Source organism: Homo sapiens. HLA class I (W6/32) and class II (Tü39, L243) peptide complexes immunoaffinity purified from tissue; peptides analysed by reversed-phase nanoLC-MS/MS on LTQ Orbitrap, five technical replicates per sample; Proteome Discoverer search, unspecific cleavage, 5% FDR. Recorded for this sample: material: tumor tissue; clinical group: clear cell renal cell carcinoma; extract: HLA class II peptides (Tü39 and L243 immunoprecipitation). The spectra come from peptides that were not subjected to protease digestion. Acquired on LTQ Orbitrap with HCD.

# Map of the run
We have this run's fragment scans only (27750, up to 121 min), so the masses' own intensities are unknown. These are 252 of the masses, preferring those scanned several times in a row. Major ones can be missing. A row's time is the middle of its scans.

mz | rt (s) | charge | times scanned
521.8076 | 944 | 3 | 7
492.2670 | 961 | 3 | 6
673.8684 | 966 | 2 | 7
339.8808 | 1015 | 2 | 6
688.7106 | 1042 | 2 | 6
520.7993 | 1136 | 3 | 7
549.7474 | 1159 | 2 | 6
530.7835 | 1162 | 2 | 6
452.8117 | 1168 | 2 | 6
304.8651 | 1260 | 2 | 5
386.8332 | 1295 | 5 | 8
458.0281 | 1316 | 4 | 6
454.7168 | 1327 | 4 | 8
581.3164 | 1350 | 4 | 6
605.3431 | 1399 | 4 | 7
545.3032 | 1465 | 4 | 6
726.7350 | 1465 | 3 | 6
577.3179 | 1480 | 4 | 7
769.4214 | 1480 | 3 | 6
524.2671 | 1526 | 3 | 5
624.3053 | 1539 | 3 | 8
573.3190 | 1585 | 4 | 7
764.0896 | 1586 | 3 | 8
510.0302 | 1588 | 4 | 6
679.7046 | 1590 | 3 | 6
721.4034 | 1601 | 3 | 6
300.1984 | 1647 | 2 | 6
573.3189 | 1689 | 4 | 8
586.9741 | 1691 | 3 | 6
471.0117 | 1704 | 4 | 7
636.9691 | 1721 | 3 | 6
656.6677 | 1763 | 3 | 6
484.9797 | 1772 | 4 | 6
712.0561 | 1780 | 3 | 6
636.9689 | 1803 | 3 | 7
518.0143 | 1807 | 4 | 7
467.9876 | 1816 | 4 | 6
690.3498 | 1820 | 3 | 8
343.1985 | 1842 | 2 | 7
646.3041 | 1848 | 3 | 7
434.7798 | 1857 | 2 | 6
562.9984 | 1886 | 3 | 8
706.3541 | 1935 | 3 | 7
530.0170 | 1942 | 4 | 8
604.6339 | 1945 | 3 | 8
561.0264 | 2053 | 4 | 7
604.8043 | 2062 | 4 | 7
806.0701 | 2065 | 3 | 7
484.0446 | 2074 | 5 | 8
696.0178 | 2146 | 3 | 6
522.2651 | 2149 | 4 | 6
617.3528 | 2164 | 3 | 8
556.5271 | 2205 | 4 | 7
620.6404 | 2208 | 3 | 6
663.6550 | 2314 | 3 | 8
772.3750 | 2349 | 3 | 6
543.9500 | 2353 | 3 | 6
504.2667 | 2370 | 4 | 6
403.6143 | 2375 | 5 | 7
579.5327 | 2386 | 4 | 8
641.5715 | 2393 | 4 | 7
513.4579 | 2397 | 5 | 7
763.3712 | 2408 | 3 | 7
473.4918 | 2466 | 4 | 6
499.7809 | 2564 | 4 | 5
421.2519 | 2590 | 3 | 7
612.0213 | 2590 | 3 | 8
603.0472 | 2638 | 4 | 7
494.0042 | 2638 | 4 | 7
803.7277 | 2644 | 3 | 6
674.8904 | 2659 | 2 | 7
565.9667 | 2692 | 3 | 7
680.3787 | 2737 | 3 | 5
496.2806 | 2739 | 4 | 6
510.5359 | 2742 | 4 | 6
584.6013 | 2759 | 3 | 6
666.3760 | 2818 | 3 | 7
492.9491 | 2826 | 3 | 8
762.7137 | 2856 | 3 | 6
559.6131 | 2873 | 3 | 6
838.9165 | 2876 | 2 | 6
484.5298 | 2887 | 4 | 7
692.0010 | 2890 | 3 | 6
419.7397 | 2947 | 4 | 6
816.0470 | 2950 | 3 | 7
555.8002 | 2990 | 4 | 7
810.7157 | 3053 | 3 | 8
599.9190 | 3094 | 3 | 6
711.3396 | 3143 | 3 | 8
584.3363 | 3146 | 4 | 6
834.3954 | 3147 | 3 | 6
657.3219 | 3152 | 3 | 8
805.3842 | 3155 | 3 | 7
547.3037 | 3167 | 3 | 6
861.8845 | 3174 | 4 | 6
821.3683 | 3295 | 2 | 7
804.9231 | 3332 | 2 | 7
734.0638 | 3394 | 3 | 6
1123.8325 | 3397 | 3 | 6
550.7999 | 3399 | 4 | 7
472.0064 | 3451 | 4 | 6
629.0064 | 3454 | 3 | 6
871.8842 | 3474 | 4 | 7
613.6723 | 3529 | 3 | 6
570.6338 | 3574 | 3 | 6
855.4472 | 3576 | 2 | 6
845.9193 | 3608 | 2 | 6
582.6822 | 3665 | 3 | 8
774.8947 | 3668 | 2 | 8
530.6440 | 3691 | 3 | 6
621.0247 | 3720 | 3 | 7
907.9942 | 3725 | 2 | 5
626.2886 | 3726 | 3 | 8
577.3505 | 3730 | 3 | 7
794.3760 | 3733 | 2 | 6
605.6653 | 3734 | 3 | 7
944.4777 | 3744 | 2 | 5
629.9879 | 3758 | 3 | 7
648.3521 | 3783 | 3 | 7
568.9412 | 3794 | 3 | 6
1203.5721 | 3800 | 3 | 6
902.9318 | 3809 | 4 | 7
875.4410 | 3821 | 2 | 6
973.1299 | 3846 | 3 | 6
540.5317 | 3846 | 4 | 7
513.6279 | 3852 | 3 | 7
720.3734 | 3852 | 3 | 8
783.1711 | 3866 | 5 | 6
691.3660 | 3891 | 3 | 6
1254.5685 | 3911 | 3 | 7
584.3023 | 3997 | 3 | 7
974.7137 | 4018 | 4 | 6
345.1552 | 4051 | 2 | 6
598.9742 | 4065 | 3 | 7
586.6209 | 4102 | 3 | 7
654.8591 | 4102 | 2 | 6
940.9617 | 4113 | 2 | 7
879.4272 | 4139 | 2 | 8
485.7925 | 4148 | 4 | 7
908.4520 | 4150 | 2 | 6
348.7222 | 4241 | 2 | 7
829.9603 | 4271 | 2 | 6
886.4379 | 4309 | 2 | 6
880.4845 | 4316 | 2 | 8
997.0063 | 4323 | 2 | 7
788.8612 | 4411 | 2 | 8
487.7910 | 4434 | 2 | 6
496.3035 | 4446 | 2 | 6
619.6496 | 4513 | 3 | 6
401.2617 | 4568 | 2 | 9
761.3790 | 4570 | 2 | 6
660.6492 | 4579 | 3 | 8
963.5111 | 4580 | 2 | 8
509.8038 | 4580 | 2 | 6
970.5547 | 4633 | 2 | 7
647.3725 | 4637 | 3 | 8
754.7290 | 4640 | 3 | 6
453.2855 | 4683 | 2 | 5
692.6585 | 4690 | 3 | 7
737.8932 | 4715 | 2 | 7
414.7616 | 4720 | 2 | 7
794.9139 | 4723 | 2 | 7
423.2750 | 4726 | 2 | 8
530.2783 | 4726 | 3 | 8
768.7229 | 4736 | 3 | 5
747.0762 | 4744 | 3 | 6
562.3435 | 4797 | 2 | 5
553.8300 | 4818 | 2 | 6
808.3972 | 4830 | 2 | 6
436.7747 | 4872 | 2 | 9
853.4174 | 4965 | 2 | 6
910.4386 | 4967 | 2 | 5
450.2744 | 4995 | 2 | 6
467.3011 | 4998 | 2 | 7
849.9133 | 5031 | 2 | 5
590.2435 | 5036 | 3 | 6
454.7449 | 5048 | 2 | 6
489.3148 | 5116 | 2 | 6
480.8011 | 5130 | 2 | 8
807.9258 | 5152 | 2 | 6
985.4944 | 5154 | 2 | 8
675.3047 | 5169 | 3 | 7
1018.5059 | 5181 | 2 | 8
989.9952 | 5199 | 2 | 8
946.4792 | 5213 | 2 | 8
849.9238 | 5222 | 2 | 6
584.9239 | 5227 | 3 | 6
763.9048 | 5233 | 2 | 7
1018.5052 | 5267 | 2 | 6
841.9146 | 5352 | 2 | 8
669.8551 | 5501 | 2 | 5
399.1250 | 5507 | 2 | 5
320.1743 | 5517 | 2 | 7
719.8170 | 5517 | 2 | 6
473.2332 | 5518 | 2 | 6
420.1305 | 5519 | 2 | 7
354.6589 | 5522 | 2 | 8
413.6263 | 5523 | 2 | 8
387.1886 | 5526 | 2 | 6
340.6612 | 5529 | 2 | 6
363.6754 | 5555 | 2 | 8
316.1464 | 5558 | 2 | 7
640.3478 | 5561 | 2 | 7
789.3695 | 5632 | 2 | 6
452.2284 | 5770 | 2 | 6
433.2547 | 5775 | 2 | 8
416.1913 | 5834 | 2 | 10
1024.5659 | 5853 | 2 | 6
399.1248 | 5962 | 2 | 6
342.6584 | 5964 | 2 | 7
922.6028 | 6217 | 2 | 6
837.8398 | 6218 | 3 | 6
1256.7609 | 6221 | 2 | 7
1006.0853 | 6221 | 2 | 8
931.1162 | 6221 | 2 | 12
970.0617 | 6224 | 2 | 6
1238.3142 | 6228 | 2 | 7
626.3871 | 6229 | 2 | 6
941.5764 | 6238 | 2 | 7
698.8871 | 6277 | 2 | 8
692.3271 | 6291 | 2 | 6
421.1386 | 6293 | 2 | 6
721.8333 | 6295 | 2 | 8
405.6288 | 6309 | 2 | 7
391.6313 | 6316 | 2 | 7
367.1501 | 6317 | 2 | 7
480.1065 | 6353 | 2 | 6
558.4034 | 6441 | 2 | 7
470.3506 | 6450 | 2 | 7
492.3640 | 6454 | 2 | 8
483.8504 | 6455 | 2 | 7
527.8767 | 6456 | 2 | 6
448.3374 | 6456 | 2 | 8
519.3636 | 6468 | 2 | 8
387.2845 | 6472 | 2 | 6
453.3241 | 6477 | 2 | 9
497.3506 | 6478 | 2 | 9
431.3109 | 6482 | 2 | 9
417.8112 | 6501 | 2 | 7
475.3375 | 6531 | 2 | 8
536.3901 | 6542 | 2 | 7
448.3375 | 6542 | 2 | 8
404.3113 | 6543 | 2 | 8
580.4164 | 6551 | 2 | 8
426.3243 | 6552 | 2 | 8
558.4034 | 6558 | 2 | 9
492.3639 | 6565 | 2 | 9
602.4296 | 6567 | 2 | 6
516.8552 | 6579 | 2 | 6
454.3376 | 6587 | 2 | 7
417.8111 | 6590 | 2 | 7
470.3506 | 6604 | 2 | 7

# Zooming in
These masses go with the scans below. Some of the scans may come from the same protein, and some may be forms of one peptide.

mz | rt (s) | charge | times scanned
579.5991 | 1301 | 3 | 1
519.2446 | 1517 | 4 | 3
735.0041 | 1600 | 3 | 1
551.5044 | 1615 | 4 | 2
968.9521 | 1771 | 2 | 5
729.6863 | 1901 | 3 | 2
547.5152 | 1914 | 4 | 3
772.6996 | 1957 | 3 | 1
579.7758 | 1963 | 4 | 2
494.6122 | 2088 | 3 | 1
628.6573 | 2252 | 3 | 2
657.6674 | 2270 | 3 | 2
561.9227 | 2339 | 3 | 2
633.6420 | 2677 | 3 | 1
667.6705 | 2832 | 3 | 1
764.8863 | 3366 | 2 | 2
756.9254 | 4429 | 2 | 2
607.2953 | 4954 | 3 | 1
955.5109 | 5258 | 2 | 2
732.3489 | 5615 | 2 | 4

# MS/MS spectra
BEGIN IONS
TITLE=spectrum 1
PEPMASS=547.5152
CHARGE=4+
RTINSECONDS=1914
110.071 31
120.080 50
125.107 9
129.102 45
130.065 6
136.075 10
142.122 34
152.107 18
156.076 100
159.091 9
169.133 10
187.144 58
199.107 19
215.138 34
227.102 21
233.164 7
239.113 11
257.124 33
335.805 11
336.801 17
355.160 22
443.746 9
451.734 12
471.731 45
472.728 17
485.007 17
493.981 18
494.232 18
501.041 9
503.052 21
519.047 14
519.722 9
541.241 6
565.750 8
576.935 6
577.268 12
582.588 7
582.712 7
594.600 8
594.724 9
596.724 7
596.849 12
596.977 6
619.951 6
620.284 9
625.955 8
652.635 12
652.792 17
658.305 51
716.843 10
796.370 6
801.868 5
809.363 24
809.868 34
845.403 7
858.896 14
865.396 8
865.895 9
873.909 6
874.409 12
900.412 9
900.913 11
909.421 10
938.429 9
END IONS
Peptide: LTPEQWKSHRSYSCQVTH [highly likely, 90%]
Source protein: Immunoglobulin lambda constant 2 (IGLC2, P0DOY2) (or a close relative)
Annotated peaks: H immonium = 110.071 | Y immonium = 136.075 | y1+ = 156.076 | W immonium = 159.091 | a2+ = 187.144 | b2+ = 215.138 | y2-H2O+ = 239.113 | y2+ = 257.124 | internal PEQ = 355.160 | y16++++ = 493.981 | internal RSYS = 494.232 | internal PEQW = 541.241 | y15+++ = 625.955 | y11++ = 652.792 | y16+++ = 658.305 | y12++ = 716.843 | y14-NH3++ = 865.396 | y14-NH3++ M+1 = 865.895 | y14++ = 873.909 | y14++ M+1 = 874.409 | y15++ = 938.429

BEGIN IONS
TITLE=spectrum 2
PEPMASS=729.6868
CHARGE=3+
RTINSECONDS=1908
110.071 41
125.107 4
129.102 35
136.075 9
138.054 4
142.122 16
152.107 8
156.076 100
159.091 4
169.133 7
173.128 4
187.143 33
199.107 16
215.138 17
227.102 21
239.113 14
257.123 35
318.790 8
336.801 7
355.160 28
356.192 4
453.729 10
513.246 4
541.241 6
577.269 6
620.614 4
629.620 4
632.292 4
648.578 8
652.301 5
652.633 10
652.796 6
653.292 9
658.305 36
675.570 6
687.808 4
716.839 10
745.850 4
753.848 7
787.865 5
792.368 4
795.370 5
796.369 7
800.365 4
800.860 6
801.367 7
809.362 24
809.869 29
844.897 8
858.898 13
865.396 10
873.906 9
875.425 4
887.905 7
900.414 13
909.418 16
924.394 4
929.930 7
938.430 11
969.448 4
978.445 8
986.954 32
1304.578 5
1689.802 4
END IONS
Same neutral mass as scan 1, at another charge and at about the same time. Recurring here: that scan's b2+, y1+, y2+, y11++, y12++, y14++, y15++ and y16+++.
Peptide: LTPEQWKSHRSYSCQVTH [almost certain, 99%]
Source protein: Immunoglobulin lambda constant 2 (IGLC2, P0DOY2) (or a close relative)
Annotated peaks: H immonium = 110.071 | Y immonium = 136.075 | y1+ = 156.076 | W immonium = 159.091 | a2+ = 187.143 | internal TP = 199.107 | b2+ = 215.138 | internal PE = 227.102 | y2-H2O+ = 239.113 | y2+ = 257.123 | internal PEQ = 355.160 | y3+ = 356.192 | internal PEQW = 541.241 | y11++ = 652.796 | y11++ M+1 = 653.292 | y16+++ = 658.305 | y12++ = 716.839 | y13-NH3++ = 801.367 | y14-NH3++ = 865.396 | y14++ = 873.906 | y8+ = 924.394 | y15++ = 938.430 | y16-NH3++ = 978.445 | y16++ = 986.954 | y11+ = 1304.578

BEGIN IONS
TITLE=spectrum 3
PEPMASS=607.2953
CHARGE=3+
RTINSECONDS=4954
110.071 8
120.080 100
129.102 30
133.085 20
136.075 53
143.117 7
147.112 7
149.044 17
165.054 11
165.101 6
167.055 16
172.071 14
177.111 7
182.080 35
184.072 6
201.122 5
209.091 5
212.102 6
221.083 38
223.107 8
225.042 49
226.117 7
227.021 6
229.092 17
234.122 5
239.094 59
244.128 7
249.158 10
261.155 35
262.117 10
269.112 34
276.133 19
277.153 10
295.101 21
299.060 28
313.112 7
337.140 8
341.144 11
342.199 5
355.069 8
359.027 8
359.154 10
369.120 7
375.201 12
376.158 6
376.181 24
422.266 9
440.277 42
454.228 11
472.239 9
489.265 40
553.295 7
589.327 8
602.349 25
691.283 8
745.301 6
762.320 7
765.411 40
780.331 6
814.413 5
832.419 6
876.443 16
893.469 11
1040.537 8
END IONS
Peptide: NGGFMTTAFQYIIDNK [almost certain, 99%]
Source protein: Cathepsin S (CTSS, P25774)
Annotated peaks: F immonium = 120.080 | y1-H2O+ = 129.102 | Y immonium = 136.075 | y1+ = 147.112 | b2+ = 172.071 | b3+ = 229.092 | y2-NH3+ = 244.128 | internal YI-CO = 249.158 | y2+ = 261.155 | internal GGF = 262.117 | internal FQ = 276.133 | internal YI = 277.153 | internal IID = 342.199 | y3-NH3+ = 359.154 | b4+ = 376.158 | y3+ = 376.181 | y4-NH3+ = 472.239 | y4+ = 489.265 | y5+ = 602.349 | b7-H2O+ = 691.283 | b8-H2O+ = 762.320 | y6+ = 765.411 | b8+ = 780.331 | y7-NH3+ = 876.443 | y7+ = 893.469 | y8+ = 1040.537

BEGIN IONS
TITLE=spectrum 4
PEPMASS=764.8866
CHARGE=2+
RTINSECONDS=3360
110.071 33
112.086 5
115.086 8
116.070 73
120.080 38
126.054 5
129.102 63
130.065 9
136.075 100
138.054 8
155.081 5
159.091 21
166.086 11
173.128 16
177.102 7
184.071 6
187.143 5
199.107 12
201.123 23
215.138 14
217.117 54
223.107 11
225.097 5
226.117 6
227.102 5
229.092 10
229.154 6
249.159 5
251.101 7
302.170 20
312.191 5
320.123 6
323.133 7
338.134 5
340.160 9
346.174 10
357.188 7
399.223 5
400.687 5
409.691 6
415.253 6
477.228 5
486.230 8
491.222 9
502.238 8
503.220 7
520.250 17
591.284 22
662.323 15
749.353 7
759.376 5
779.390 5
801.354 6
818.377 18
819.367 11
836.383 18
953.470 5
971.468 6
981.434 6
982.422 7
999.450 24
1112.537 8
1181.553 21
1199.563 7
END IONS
Peptide: NNKYAASSYLSLTP [almost certain, 99%]
Source protein: Immunoglobulin lambda constant 2 (IGLC2, P0DOY2) (or a close relative)
Annotated peaks: y1+ = 116.070 | Y immonium = 136.075 | internal LS-CO = 173.128 | internal LT-CO = 187.143 | y2-H2O+ = 199.107 | internal LS = 201.123 | internal LT = 215.138 | y2+ = 217.117 | internal SY-CO = 223.107 | b2+ = 229.092 | internal SY = 251.101 | internal SLT = 302.170 | y3-H2O+ = 312.191 | internal SSY-H2O = 320.123 | internal SSY = 338.134 | b3-NH3+ = 340.160 | b3+ = 357.188 | y4-H2O+ = 399.223 | b8-H2O++ = 409.691 | internal LSLT = 415.253 | b9-H2O++ = 491.222 | b4-H2O+ = 502.238 | b4-NH3+ = 503.220 | b4+ = 520.250 | b5+ = 591.284 | b6+ = 662.323 | b7+ = 749.353 | b8-H2O+ = 818.377 | b8-NH3+ = 819.367 | b8+ = 836.383 | b9-H2O+ = 981.434 | b9-NH3+ = 982.422 | b9+ = 999.450 | b10+ = 1112.537 | b11-H2O+ = 1181.553 | b11+ = 1199.563

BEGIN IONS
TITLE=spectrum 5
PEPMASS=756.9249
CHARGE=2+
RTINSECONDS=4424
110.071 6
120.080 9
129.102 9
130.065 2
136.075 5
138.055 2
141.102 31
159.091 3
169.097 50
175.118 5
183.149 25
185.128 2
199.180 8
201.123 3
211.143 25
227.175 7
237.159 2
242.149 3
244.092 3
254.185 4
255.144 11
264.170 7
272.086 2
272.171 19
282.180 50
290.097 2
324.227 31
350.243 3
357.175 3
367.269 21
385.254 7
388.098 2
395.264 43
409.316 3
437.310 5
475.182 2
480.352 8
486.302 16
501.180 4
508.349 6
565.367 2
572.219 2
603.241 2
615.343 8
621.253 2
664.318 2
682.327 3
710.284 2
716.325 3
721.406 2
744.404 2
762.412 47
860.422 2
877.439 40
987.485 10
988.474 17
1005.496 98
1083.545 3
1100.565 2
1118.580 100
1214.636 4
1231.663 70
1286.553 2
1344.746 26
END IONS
Peptide: APILIQDFETLPR [almost certain, 99%]
Source protein: von Willebrand factor (VWF, P04275)
Annotated peaks: F immonium = 120.080 | a2+ = 141.102 | b2+ = 169.097 | y1+ = 175.118 | internal PI-CO = 183.149 | internal IL-CO = 199.180 | internal PI = 211.143 | internal IL = 227.175 | internal IQ = 242.149 | internal QD = 244.092 | a3+ = 254.185 | y2-NH3+ = 255.144 | b3-H2O+ = 264.170 | y2+ = 272.171 | b3+ = 282.180 | internal PIL = 324.227 | internal IQD = 357.175 | a4+ = 367.269 | y3+ = 385.254 | b4+ = 395.264 | internal PILI = 437.310 | a5+ = 480.352 | y4+ = 486.302 | b5+ = 508.349 | internal PILIQ = 565.367 | y5+ = 615.343 | y12++ = 721.406 | y6-H2O+ = 744.404 | y6+ = 762.412 | y7+ = 877.439 | y8-H2O+ = 987.485 | y8-NH3+ = 988.474 | y8+ = 1005.496 | y9-H2O+ = 1100.565 | y9+ = 1118.580 | y10-NH3+ = 1214.636 | y10+ = 1231.663 | y11+ = 1344.746

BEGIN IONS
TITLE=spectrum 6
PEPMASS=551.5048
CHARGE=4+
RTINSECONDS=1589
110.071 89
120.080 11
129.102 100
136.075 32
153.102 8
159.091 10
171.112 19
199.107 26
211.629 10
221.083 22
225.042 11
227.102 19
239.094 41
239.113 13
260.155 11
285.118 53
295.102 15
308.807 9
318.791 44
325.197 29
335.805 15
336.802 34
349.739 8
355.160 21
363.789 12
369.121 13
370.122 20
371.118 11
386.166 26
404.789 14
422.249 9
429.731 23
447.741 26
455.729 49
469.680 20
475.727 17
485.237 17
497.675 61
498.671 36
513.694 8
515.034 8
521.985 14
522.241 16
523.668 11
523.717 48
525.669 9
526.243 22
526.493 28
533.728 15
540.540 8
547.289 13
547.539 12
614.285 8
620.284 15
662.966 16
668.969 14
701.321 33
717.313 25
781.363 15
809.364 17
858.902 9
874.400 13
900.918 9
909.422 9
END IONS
Peptide: TPEQWKSHRSYSCQVTHE [highly likely, 90%]
Source protein: Immunoglobulin lambda constant 2 (IGLC2, P0DOY2) (or a close relative)
Annotated peaks: H immonium = 110.071 | Y immonium = 136.075 | W immonium = 159.091 | a2+ = 171.112 | b2+ = 199.107 | y2+ = 285.118 | internal PEQ = 355.160 | y3+ = 386.166 | y4+ = 485.237 | y17++++ = 526.243 | y17++++ M+1 = 526.493 | y16+++ = 668.969 | y17+++ = 701.321 | y12++ = 717.313 | y13++ = 781.363 | y14++ = 874.400 | b15++ = 909.422

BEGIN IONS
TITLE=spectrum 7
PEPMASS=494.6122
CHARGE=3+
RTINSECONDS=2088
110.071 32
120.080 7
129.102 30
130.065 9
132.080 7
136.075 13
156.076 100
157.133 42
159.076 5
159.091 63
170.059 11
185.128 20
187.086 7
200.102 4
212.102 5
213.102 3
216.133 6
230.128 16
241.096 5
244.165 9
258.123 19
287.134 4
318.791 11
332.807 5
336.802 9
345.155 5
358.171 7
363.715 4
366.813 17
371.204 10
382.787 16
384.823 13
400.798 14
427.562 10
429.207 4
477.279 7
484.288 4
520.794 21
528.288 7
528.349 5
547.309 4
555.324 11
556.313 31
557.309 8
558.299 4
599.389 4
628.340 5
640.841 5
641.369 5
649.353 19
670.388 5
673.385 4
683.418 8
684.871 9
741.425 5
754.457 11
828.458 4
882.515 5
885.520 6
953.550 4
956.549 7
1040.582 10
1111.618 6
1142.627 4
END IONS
Peptide: LAWASAQAKALSKH [almost certain, 99%]
Source protein: Prothrombin (F2, P00734)
Annotated peaks: H immonium = 110.071 | y1+ = 156.076 | a2+ = 157.133 | internal AS = 159.076 | W immonium = 159.091 | b2+ = 185.128 | internal AQ = 200.102 | internal SK = 216.133 | internal AW-CO = 230.128 | internal AW = 258.123 | internal SAQ = 287.134 | internal WAS = 345.155 | internal ASAQ = 358.171 | b3+ = 371.204 | y9++ = 477.279 | y4+ = 484.288 | y10++ = 520.794 | b11-H2O++ = 547.309 | y5+ = 555.324 | b11++ = 556.313 | y12-NH3++ = 640.841 | y12++ = 649.353 | y6+ = 683.418 | y13++ = 684.871 | y7+ = 754.457 | y8+ = 882.515 | y9+ = 953.550 | y10+ = 1040.582 | b11+ = 1111.618

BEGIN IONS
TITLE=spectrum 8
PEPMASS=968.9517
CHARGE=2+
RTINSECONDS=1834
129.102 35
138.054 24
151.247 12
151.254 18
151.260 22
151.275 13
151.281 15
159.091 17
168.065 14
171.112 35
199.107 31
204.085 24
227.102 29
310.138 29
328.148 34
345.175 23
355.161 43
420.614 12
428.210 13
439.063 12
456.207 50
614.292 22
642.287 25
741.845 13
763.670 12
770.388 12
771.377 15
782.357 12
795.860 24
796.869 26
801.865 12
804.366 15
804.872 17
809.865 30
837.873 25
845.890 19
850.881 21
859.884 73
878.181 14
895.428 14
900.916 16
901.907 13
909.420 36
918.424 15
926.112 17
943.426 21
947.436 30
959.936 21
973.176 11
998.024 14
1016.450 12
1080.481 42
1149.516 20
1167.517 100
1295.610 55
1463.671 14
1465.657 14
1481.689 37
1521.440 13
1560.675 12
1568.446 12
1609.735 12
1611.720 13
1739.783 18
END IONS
Peptide: TPEQWKSHRSYSCQVT [almost certain, 99%]
Source protein: Immunoglobulin lambda constant 2 (IGLC2, P0DOY2) (or a close relative)
Annotated peaks: W immonium = 159.091 | a2+ = 171.112 | b2+ = 199.107 | internal PE = 227.102 | b3-H2O+ = 310.138 | b3+ = 328.148 | internal PEQ = 355.161 | a4+ = 428.210 | b4+ = 456.207 | a5+ = 614.292 | b5+ = 642.287 | b13++ = 795.860 | y13-NH3++ = 796.869 | b14-H2O++ = 850.881 | b14++ = 859.884 | b15++ = 909.420 | y15++ = 918.424 | y8+ = 943.426 | prec-H2O++ = 959.936 | y9+ = 1080.481 | y10-H2O+ = 1149.516 | y10+ = 1167.517 | y11+ = 1295.610 | y12-H2O+ = 1463.671 | y12+ = 1481.689 | y13+ = 1609.735

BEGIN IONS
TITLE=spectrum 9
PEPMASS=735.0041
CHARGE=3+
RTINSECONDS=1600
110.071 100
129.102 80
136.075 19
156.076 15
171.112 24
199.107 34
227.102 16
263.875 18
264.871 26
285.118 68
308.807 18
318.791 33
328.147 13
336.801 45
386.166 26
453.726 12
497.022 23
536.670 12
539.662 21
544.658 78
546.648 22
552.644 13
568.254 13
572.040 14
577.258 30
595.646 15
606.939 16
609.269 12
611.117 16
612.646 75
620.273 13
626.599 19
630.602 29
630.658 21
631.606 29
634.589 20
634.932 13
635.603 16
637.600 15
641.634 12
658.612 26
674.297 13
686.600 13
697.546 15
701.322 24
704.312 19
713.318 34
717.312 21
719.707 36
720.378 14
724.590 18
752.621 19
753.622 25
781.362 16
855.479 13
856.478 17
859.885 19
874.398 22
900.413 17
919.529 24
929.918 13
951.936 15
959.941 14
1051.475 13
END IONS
The same neutral mass as scan 6, at another charge and at about the same time. Shared peaks include that scan's b2+, y2+, y3+, y12++, y13++, y14++ and y17+++.
Peptide: TPEQWKSHRSYSCQVTHE [almost certain, 99%]
Source protein: Immunoglobulin lambda constant 2 (IGLC2, P0DOY2) (or a close relative)
Annotated peaks: H immonium = 110.071 | Y immonium = 136.075 | a2+ = 171.112 | b2+ = 199.107 | y2+ = 285.118 | b3+ = 328.147 | y3+ = 386.166 | y17+++ = 701.322 | y12++ = 717.312 | y13++ = 781.362 | b14++ = 859.885 | y14++ = 874.398 | b15-H2O++ = 900.413 | y15-NH3++ = 929.918 | b16++ = 959.941 | y17++ = 1051.475

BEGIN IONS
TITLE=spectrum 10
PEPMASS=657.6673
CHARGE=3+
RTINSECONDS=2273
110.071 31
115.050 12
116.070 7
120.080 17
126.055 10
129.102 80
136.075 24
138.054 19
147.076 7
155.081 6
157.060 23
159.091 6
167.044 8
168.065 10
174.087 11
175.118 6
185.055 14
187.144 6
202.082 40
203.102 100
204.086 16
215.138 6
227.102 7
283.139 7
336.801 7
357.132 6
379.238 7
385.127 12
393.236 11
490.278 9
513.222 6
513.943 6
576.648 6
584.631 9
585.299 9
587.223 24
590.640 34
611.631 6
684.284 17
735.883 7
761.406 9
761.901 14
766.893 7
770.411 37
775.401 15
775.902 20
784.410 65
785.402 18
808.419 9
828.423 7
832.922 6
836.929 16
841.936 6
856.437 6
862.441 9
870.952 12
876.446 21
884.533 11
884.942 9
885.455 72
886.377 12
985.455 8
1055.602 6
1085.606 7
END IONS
Peptide: SNPGTFRILVGNKGCSHPS [highly likely, 90%]
Source protein: von Willebrand factor (VWF, P04275)
Annotated peaks: H immonium = 110.071 | F immonium = 120.080 | a2+ = 174.087 | b2-NH3+ = 185.055 | b2+ = 202.082 | y2+ = 203.102 | internal GCSH = 385.127 | y6+ = 587.223 | y17+++ = 590.640 | y15++ = 808.419 | y16-NH3++ = 828.423 | y16++ = 836.929 | b17++ = 884.942 | y17++ = 885.455 | y9+ = 886.377 | y10+ = 985.455 | b10+ = 1085.606

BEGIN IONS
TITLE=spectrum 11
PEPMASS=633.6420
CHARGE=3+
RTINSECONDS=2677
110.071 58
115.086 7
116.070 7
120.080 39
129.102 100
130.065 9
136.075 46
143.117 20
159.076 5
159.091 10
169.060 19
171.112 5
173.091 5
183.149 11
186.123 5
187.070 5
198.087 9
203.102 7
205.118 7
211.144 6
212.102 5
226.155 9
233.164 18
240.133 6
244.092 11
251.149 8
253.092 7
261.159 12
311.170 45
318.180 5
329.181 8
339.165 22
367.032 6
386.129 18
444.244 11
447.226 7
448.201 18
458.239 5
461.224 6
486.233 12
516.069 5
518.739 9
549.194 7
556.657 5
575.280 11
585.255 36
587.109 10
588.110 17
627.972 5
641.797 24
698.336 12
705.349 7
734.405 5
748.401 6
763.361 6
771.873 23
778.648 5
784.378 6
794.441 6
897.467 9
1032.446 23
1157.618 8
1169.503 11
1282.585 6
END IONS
Peptide: EGGIFILHGNRGVYHDD [almost certain, 99%]
Source protein: Glucoside xylosyltransferase 1 (GXYLT1, Q4G148)
Annotated peaks: H immonium = 110.071 | F immonium = 120.080 | Y immonium = 136.075 | internal GI-CO = 143.117 | a2+ = 159.076 | b2-H2O+ = 169.060 | internal GI = 171.112 | b2+ = 187.070 | internal IF-CO = 233.164 | b3+ = 244.092 | internal LH = 251.149 | internal HD = 253.092 | internal IF = 261.159 | internal GIF = 318.180 | b4-H2O+ = 339.165 | y3+ = 386.129 | b5-H2O+ = 486.233 | y4+ = 549.194 | y10++ = 585.255 | y11++ = 641.797 | y12++ = 698.336 | y13-NH3++ = 763.361 | y13++ = 771.873 | y9+ = 1032.446 | y10+ = 1169.503 | y11+ = 1282.585

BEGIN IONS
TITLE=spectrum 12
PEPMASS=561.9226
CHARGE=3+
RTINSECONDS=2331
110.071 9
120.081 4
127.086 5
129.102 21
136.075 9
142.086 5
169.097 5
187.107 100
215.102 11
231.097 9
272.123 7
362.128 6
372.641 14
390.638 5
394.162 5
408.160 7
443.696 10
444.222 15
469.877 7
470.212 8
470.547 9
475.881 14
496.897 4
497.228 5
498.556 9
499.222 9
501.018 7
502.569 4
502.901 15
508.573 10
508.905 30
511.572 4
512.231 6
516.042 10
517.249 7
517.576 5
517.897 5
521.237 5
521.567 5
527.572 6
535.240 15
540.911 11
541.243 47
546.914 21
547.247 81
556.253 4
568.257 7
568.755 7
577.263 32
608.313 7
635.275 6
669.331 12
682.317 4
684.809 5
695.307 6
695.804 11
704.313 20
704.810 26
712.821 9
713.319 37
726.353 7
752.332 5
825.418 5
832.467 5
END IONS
Peptide: no peptide assigned

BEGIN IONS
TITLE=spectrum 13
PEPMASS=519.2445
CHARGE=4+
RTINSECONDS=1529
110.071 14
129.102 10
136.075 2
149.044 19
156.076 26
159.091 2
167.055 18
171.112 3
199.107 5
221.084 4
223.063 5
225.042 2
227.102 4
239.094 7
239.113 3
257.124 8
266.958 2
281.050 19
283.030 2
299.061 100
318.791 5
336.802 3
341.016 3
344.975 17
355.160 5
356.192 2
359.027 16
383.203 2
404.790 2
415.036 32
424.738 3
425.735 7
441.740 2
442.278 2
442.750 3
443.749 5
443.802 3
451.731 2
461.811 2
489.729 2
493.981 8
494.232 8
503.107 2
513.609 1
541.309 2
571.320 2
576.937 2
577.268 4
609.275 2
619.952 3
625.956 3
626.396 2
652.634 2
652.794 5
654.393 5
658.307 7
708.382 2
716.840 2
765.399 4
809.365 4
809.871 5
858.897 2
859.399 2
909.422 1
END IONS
Compared with scan 1, this peptide measures about 113.08 Da lighter. Recurring here: that scan's y1+, y2+, y11++, y12++, y15+++, y16+++ and y16++++.
Peptide: TPEQWKSHRSYSCQVTH [almost certain, 99%]
Source protein: Immunoglobulin lambda constant 2 (IGLC2, P0DOY2) (or a close relative)
Annotated peaks: H immonium = 110.071 | Y immonium = 136.075 | y1+ = 156.076 | W immonium = 159.091 | a2+ = 171.112 | b2+ = 199.107 | y2-H2O+ = 239.113 | y2+ = 257.124 | y3+ = 356.192 | y16++++ = 493.981 | y16++++ M+1 = 494.232 | y10++ = 609.275 | y15+++ = 625.956 | y11++ = 652.794 | y16+++ = 658.307 | y12++ = 716.840 | b15++ = 909.422

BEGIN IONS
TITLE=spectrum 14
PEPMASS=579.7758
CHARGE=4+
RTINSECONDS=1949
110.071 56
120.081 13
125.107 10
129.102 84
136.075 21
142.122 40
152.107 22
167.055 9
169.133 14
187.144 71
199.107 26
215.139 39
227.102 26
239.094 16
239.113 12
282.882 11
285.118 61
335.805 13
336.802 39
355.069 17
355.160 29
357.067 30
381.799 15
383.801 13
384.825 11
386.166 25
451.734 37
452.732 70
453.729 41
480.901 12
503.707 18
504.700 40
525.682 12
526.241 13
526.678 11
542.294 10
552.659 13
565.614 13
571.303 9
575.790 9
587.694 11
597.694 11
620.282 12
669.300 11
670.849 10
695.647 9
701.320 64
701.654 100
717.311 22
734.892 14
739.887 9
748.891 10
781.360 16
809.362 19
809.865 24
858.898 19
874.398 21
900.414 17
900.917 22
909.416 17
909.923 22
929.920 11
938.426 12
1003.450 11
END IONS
Relative to scan 9, the neutral mass is about 113.08 Da heavier. The peaks in common include scan 9's y2+, y3+, y12++, y13++, y14++ and y17+++.
Peptide: LTPEQWKSHRSYSCQVTHE [highly likely, 90%]
Source protein: Immunoglobulin lambda constant 2 (IGLC2, P0DOY2) (or a close relative)
Annotated peaks: H immonium = 110.071 | Y immonium = 136.075 | a2+ = 187.144 | b2+ = 215.139 | y2+ = 285.118 | internal PEQ = 355.160 | y3+ = 386.166 | y17++++ = 526.241 | y17+++ = 701.320 | y17+++ M+1 = 701.654 | y12++ = 717.311 | y13++ = 781.360 | y14++ = 874.398 | y15-NH3++ = 929.920 | y15++ = 938.426

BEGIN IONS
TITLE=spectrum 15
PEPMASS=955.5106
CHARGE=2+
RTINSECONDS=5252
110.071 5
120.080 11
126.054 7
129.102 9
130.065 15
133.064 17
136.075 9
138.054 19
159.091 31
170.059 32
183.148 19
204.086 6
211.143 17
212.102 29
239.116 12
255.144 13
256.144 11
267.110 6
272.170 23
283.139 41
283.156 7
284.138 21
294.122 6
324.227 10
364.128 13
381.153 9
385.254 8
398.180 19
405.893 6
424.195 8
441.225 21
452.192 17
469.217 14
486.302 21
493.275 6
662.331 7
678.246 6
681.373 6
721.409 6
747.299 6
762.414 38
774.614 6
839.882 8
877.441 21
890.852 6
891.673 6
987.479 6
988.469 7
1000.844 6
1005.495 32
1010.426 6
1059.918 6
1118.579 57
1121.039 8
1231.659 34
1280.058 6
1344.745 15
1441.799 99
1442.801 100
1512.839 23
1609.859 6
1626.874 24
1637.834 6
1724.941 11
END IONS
Compared with scan 5, this peptide measures about 397.17 Da heavier. The peaks in common include that scan's y4+, y6+, y7+, y8+, y9+, y10+, y11+ and y12++.
Peptide: WPNAPILIQDFETLPR [almost certain, 99%]
Source protein: von Willebrand factor (VWF, P04275)
Annotated peaks: F immonium = 120.080 | W immonium = 159.091 | internal PI-CO = 183.148 | internal PI = 211.143 | internal PN = 212.102 | y2-NH3+ = 255.144 | a2+ = 256.144 | y2+ = 272.170 | internal PNA = 283.139 | b2+ = 284.138 | internal PIL = 324.227 | b3-NH3+ = 381.153 | y3+ = 385.254 | b3+ = 398.180 | a4+ = 441.225 | b4-NH3+ = 452.192 | b4+ = 469.217 | y4+ = 486.302 | internal PNAPI = 493.275 | b6-NH3+ = 662.331 | y12++ = 721.409 | y6+ = 762.414 | y7+ = 877.441 | y8-H2O+ = 987.479 | y8-NH3+ = 988.469 | y8+ = 1005.495 | y9+ = 1118.579 | y10+ = 1231.659 | y11+ = 1344.745 | y12+ = 1441.799 | y12+ M+1 = 1442.801 | y13+ = 1512.839 | y14-NH3+ = 1609.859 | y14+ = 1626.874

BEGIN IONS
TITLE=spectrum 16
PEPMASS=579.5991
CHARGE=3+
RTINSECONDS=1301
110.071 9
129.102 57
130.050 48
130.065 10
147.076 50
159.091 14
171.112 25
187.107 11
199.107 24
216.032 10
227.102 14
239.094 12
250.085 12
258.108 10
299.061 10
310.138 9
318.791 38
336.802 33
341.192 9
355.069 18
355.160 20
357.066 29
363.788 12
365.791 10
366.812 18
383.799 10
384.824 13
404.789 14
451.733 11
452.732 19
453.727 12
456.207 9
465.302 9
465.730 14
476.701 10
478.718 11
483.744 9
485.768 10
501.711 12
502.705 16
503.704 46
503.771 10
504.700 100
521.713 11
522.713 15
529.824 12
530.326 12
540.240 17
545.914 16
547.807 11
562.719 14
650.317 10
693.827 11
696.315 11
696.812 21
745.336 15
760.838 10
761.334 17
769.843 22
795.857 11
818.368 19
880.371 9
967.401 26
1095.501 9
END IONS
Against scan 8, this peptide measures about 200.11 Da lighter. Recurring here: scan 8's b2+, b4+ and b13++. Moved by the same mass, divided by the ion's charge: scan 8's y9+ to 880.371 (y7+ here), y10+ to 967.401 (y8+ here), y11+ to 1095.501 (y9+ here), y15++ to 818.368 (y13++ here).
Peptide: TPEQWKSHRSYSCQ [almost certain, 99%]
Source protein: Immunoglobulin lambda constant 2 (IGLC2, P0DOY2) (or a close relative)
Annotated peaks: H immonium = 110.071 | y1-NH3+ = 130.050 | y1+ = 147.076 | W immonium = 159.091 | a2+ = 171.112 | b2+ = 199.107 | y2+ = 250.085 | b3-H2O+ = 310.138 | internal PEQ = 355.160 | b4+ = 456.207 | y13+++ = 545.914 | y11-H2O++ = 696.315 | y11-NH3++ = 696.812 | y12-H2O++ = 760.838 | y12-NH3++ = 761.334 | y12++ = 769.843 | b13++ = 795.857 | y13++ = 818.368 | y7+ = 880.371 | y8+ = 967.401 | y9+ = 1095.501

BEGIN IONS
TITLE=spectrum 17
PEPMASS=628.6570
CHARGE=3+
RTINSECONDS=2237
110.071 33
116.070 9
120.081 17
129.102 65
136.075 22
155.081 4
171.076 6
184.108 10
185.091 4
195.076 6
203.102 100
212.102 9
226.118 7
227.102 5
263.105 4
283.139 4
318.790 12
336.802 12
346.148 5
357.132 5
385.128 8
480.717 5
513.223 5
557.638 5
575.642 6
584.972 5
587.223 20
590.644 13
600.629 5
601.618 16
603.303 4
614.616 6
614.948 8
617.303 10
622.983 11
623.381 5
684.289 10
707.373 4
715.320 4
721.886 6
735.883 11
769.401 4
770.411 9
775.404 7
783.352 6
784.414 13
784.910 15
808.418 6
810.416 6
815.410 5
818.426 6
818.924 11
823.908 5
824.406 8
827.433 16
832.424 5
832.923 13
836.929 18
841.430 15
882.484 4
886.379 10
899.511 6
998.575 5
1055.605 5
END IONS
Compared with scan 10, this peptide measures about 87.03 Da lighter. Recurring here: that scan's y2+, y6+, y9+, y15++, y16++ and y17+++. Moved by the same mass, divided by the ion's charge: scan 10's b10+ to 998.575 (b9+ here), b17++ to 841.430 (b16++ here).
Peptide: NPGTFRILVGNKGCSHPS [highly likely, 90%]
Source protein: von Willebrand factor (VWF, P04275)
Annotated peaks: H immonium = 110.071 | F immonium = 120.081 | internal PG = 155.081 | a2+ = 184.108 | y2-H2O+ = 185.091 | b2-NH3+ = 195.076 | y2+ = 203.102 | b2+ = 212.102 | internal GCSH = 385.128 | y6+ = 587.223 | y17+++ = 590.644 | prec-NH3+++ = 622.983 | y7+ = 715.320 | b7-NH3+ = 769.401 | y15++ = 808.418 | b16-H2O++ = 832.424 | b16-NH3++ = 832.923 | y16++ = 836.929 | b16++ = 841.430 | b8-NH3+ = 882.484 | y9+ = 886.379 | b8+ = 899.511 | b9+ = 998.575 | b10+ = 1055.605

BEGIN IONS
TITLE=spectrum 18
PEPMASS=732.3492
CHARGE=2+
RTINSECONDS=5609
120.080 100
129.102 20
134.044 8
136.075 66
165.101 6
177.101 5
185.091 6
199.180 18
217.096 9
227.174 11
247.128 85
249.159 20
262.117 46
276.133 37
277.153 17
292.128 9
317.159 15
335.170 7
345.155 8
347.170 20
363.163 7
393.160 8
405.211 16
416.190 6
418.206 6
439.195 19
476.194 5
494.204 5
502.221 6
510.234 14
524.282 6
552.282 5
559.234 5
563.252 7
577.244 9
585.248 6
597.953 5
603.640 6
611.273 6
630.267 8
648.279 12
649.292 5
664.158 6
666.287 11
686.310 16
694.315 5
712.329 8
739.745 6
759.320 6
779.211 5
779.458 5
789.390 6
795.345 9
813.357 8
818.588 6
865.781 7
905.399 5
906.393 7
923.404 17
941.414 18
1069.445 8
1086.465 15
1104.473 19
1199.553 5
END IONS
Peptide: GGFMTTAFQYIID [almost certain, 99%]
Source protein: Cathepsin S (CTSS, P25774)
Annotated peaks: F immonium = 120.080 | y1+ = 134.044 | Y immonium = 136.075 | internal II-CO = 199.180 | internal II = 227.174 | y2+ = 247.128 | internal YI-CO = 249.159 | b3+ = 262.117 | internal FQ = 276.133 | internal YI = 277.153 | internal QY = 292.128 | internal AFQ = 347.170 | b4+ = 393.160 | internal QYI = 405.211 | internal FQY = 439.195 | b5-H2O+ = 476.194 | b5+ = 494.204 | internal AFQY = 510.234 | internal FQYI = 552.282 | b6-H2O+ = 577.244 | b7-H2O+ = 648.279 | b7+ = 666.287 | b8-H2O+ = 795.345 | b8+ = 813.357 | b9-H2O+ = 923.404 | b9+ = 941.414 | b10-H2O+ = 1086.465 | b10+ = 1104.473 | b11-H2O+ = 1199.553

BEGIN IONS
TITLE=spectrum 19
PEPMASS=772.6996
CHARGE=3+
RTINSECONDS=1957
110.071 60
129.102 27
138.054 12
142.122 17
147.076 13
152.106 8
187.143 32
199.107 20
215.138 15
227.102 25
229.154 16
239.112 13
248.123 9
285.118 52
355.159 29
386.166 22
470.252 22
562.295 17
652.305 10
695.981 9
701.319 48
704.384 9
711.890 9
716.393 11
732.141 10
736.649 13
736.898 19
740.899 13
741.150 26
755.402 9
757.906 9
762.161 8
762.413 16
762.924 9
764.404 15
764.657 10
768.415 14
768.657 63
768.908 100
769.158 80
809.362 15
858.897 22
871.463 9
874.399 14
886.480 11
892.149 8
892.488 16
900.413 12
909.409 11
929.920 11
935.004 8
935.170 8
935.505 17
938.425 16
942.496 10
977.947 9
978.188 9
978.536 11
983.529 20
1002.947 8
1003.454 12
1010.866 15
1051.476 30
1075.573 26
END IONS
Same neutral mass as scan 14, at another charge and at about the same time. Recurring here: that scan's b2+, y2+, y3+, y14++, y15++ and y17+++.
Peptide: LTPEQWKSHRSYSCQVTHE [highly likely, 90%]
Source protein: Immunoglobulin lambda constant 2 (IGLC2, P0DOY2) (or a close relative)
Annotated peaks: H immonium = 110.071 | a2+ = 187.143 | b2+ = 215.138 | y2+ = 285.118 | internal PEQ = 355.159 | y3+ = 386.166 | y17+++ = 701.319 | y14++ = 874.399 | y15-NH3++ = 929.920 | y15++ = 938.425 | y16++ = 1002.947 | y16++ M+1 = 1003.454 | y17++ = 1051.476

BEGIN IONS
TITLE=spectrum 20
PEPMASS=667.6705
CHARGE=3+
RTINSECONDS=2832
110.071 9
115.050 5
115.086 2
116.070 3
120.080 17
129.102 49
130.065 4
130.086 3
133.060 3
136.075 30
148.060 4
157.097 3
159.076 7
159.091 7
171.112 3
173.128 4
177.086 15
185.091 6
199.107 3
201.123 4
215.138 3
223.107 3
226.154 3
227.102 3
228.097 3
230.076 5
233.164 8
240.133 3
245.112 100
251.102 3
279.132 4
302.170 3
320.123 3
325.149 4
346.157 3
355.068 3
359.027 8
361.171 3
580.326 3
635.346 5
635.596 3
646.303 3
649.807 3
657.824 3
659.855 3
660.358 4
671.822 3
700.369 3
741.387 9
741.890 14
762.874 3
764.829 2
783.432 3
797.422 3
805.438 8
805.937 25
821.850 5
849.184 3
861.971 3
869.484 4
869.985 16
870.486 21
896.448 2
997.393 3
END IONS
Peptide: KQSNNKYAASSYLSLTPE [highly likely, 90%]
Source protein: Immunoglobulin lambda constant 2 (IGLC2, P0DOY2) (or a close relative)
Annotated peaks: b2-H2O++ = 120.080 | Y immonium = 136.075 | y1+ = 148.060 | y2-H2O+ = 227.102 | b2-NH3+ = 240.133 | y2+ = 245.112 | internal SLT = 302.170 | y3+ = 346.157 | b12++ = 671.822 | b6+ = 700.369 | b14-H2O++ = 762.874

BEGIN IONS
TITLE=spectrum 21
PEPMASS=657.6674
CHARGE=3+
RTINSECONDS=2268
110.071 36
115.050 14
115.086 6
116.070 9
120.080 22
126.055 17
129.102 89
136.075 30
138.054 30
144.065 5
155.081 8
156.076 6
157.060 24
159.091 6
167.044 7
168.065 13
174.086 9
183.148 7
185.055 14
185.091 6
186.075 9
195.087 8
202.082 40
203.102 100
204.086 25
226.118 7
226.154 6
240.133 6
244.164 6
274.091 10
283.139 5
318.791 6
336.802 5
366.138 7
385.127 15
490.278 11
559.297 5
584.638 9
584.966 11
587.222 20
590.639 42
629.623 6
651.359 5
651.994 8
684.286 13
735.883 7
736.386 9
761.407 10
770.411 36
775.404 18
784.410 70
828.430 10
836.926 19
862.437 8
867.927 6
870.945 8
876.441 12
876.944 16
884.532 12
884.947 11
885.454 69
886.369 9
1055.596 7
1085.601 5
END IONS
Same precursor as scan 10 and at about the same time. The peaks in common include scan 10's b10+, b17++, y2+, y6+, y9+, y16++, y17++ and y17+++.
Peptide: SNPGTFRILVGNKGCSHPS [highly likely, 90%]
Source protein: von Willebrand factor (VWF, P04275)
Annotated peaks: H immonium = 110.071 | F immonium = 120.080 | a2+ = 174.086 | b2-NH3+ = 185.055 | y2-H2O+ = 185.091 | b2+ = 202.082 | y2+ = 203.102 | internal GCSH = 385.127 | internal PGTFR = 559.297 | y6+ = 587.222 | y17+++ = 590.639 | prec-NH3+++ = 651.994 | y16++ = 836.926 | b17-NH3++ = 876.441 | y17-NH3++ = 876.944 | b17++ = 884.947 | y17++ = 885.454 | y9+ = 886.369 | b10+ = 1085.601

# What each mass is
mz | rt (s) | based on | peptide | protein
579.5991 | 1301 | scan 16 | TPEQWKSHRSYSCQ | IGLC2 (or a close relative)
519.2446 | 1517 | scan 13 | TPEQWKSHRSYSCQVTH | IGLC2 (or a close relative)
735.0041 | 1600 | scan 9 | TPEQWKSHRSYSCQVTHE | IGLC2 (or a close relative)
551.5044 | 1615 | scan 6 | TPEQWKSHRSYSCQVTHE | IGLC2 (or a close relative)
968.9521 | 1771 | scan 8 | TPEQWKSHRSYSCQVT | IGLC2 (or a close relative)
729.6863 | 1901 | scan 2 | LTPEQWKSHRSYSCQVTH | IGLC2 (or a close relative)
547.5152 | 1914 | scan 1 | LTPEQWKSHRSYSCQVTH | IGLC2 (or a close relative)
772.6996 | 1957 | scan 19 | LTPEQWKSHRSYSCQVTHE | IGLC2 (or a close relative)
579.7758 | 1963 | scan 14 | LTPEQWKSHRSYSCQVTHE | IGLC2 (or a close relative)
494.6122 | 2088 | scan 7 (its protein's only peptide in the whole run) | LAWASAQAKALSKH | F2 (rests on one peptide)
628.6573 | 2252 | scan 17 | NPGTFRILVGNKGCSHPS | VWF
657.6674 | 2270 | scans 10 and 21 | SNPGTFRILVGNKGCSHPS | VWF
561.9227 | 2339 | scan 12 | unknown | -
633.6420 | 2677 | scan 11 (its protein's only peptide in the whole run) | EGGIFILHGNRGVYHDD | GXYLT1 (rests on one peptide)
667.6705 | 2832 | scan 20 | KQSNNKYAASSYLSLTPE | IGLC2 (or a close relative)
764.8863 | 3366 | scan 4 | NNKYAASSYLSLTP | IGLC2 (or a close relative)
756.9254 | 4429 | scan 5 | APILIQDFETLPR | VWF
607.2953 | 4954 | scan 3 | NGGFMTTAFQYIIDNK | CTSS
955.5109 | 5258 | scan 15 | WPNAPILIQDFETLPR | VWF
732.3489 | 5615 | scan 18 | GGFMTTAFQYIID | CTSS

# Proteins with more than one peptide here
- Scans 1, 2, 4, 6, 8, 9, 13, 14, 16, 19 and 20: 8 peptides of Immunoglobulin lambda constant 2 (IGLC2, P0DOY2). These scans cover residues 60-92 of its 106 residues. Each could also come from a close relative.
- Scans 3 and 18: 2 peptides of Cathepsin S (CTSS, P25774). These scans cover residues 181-196 of its 331 residues.
- Scans 5, 10, 15, 17 and 21: 4 peptides of von Willebrand factor (VWF, P04275). These scans cover residues 900-918 and 1644-1659 of its 2813 residues.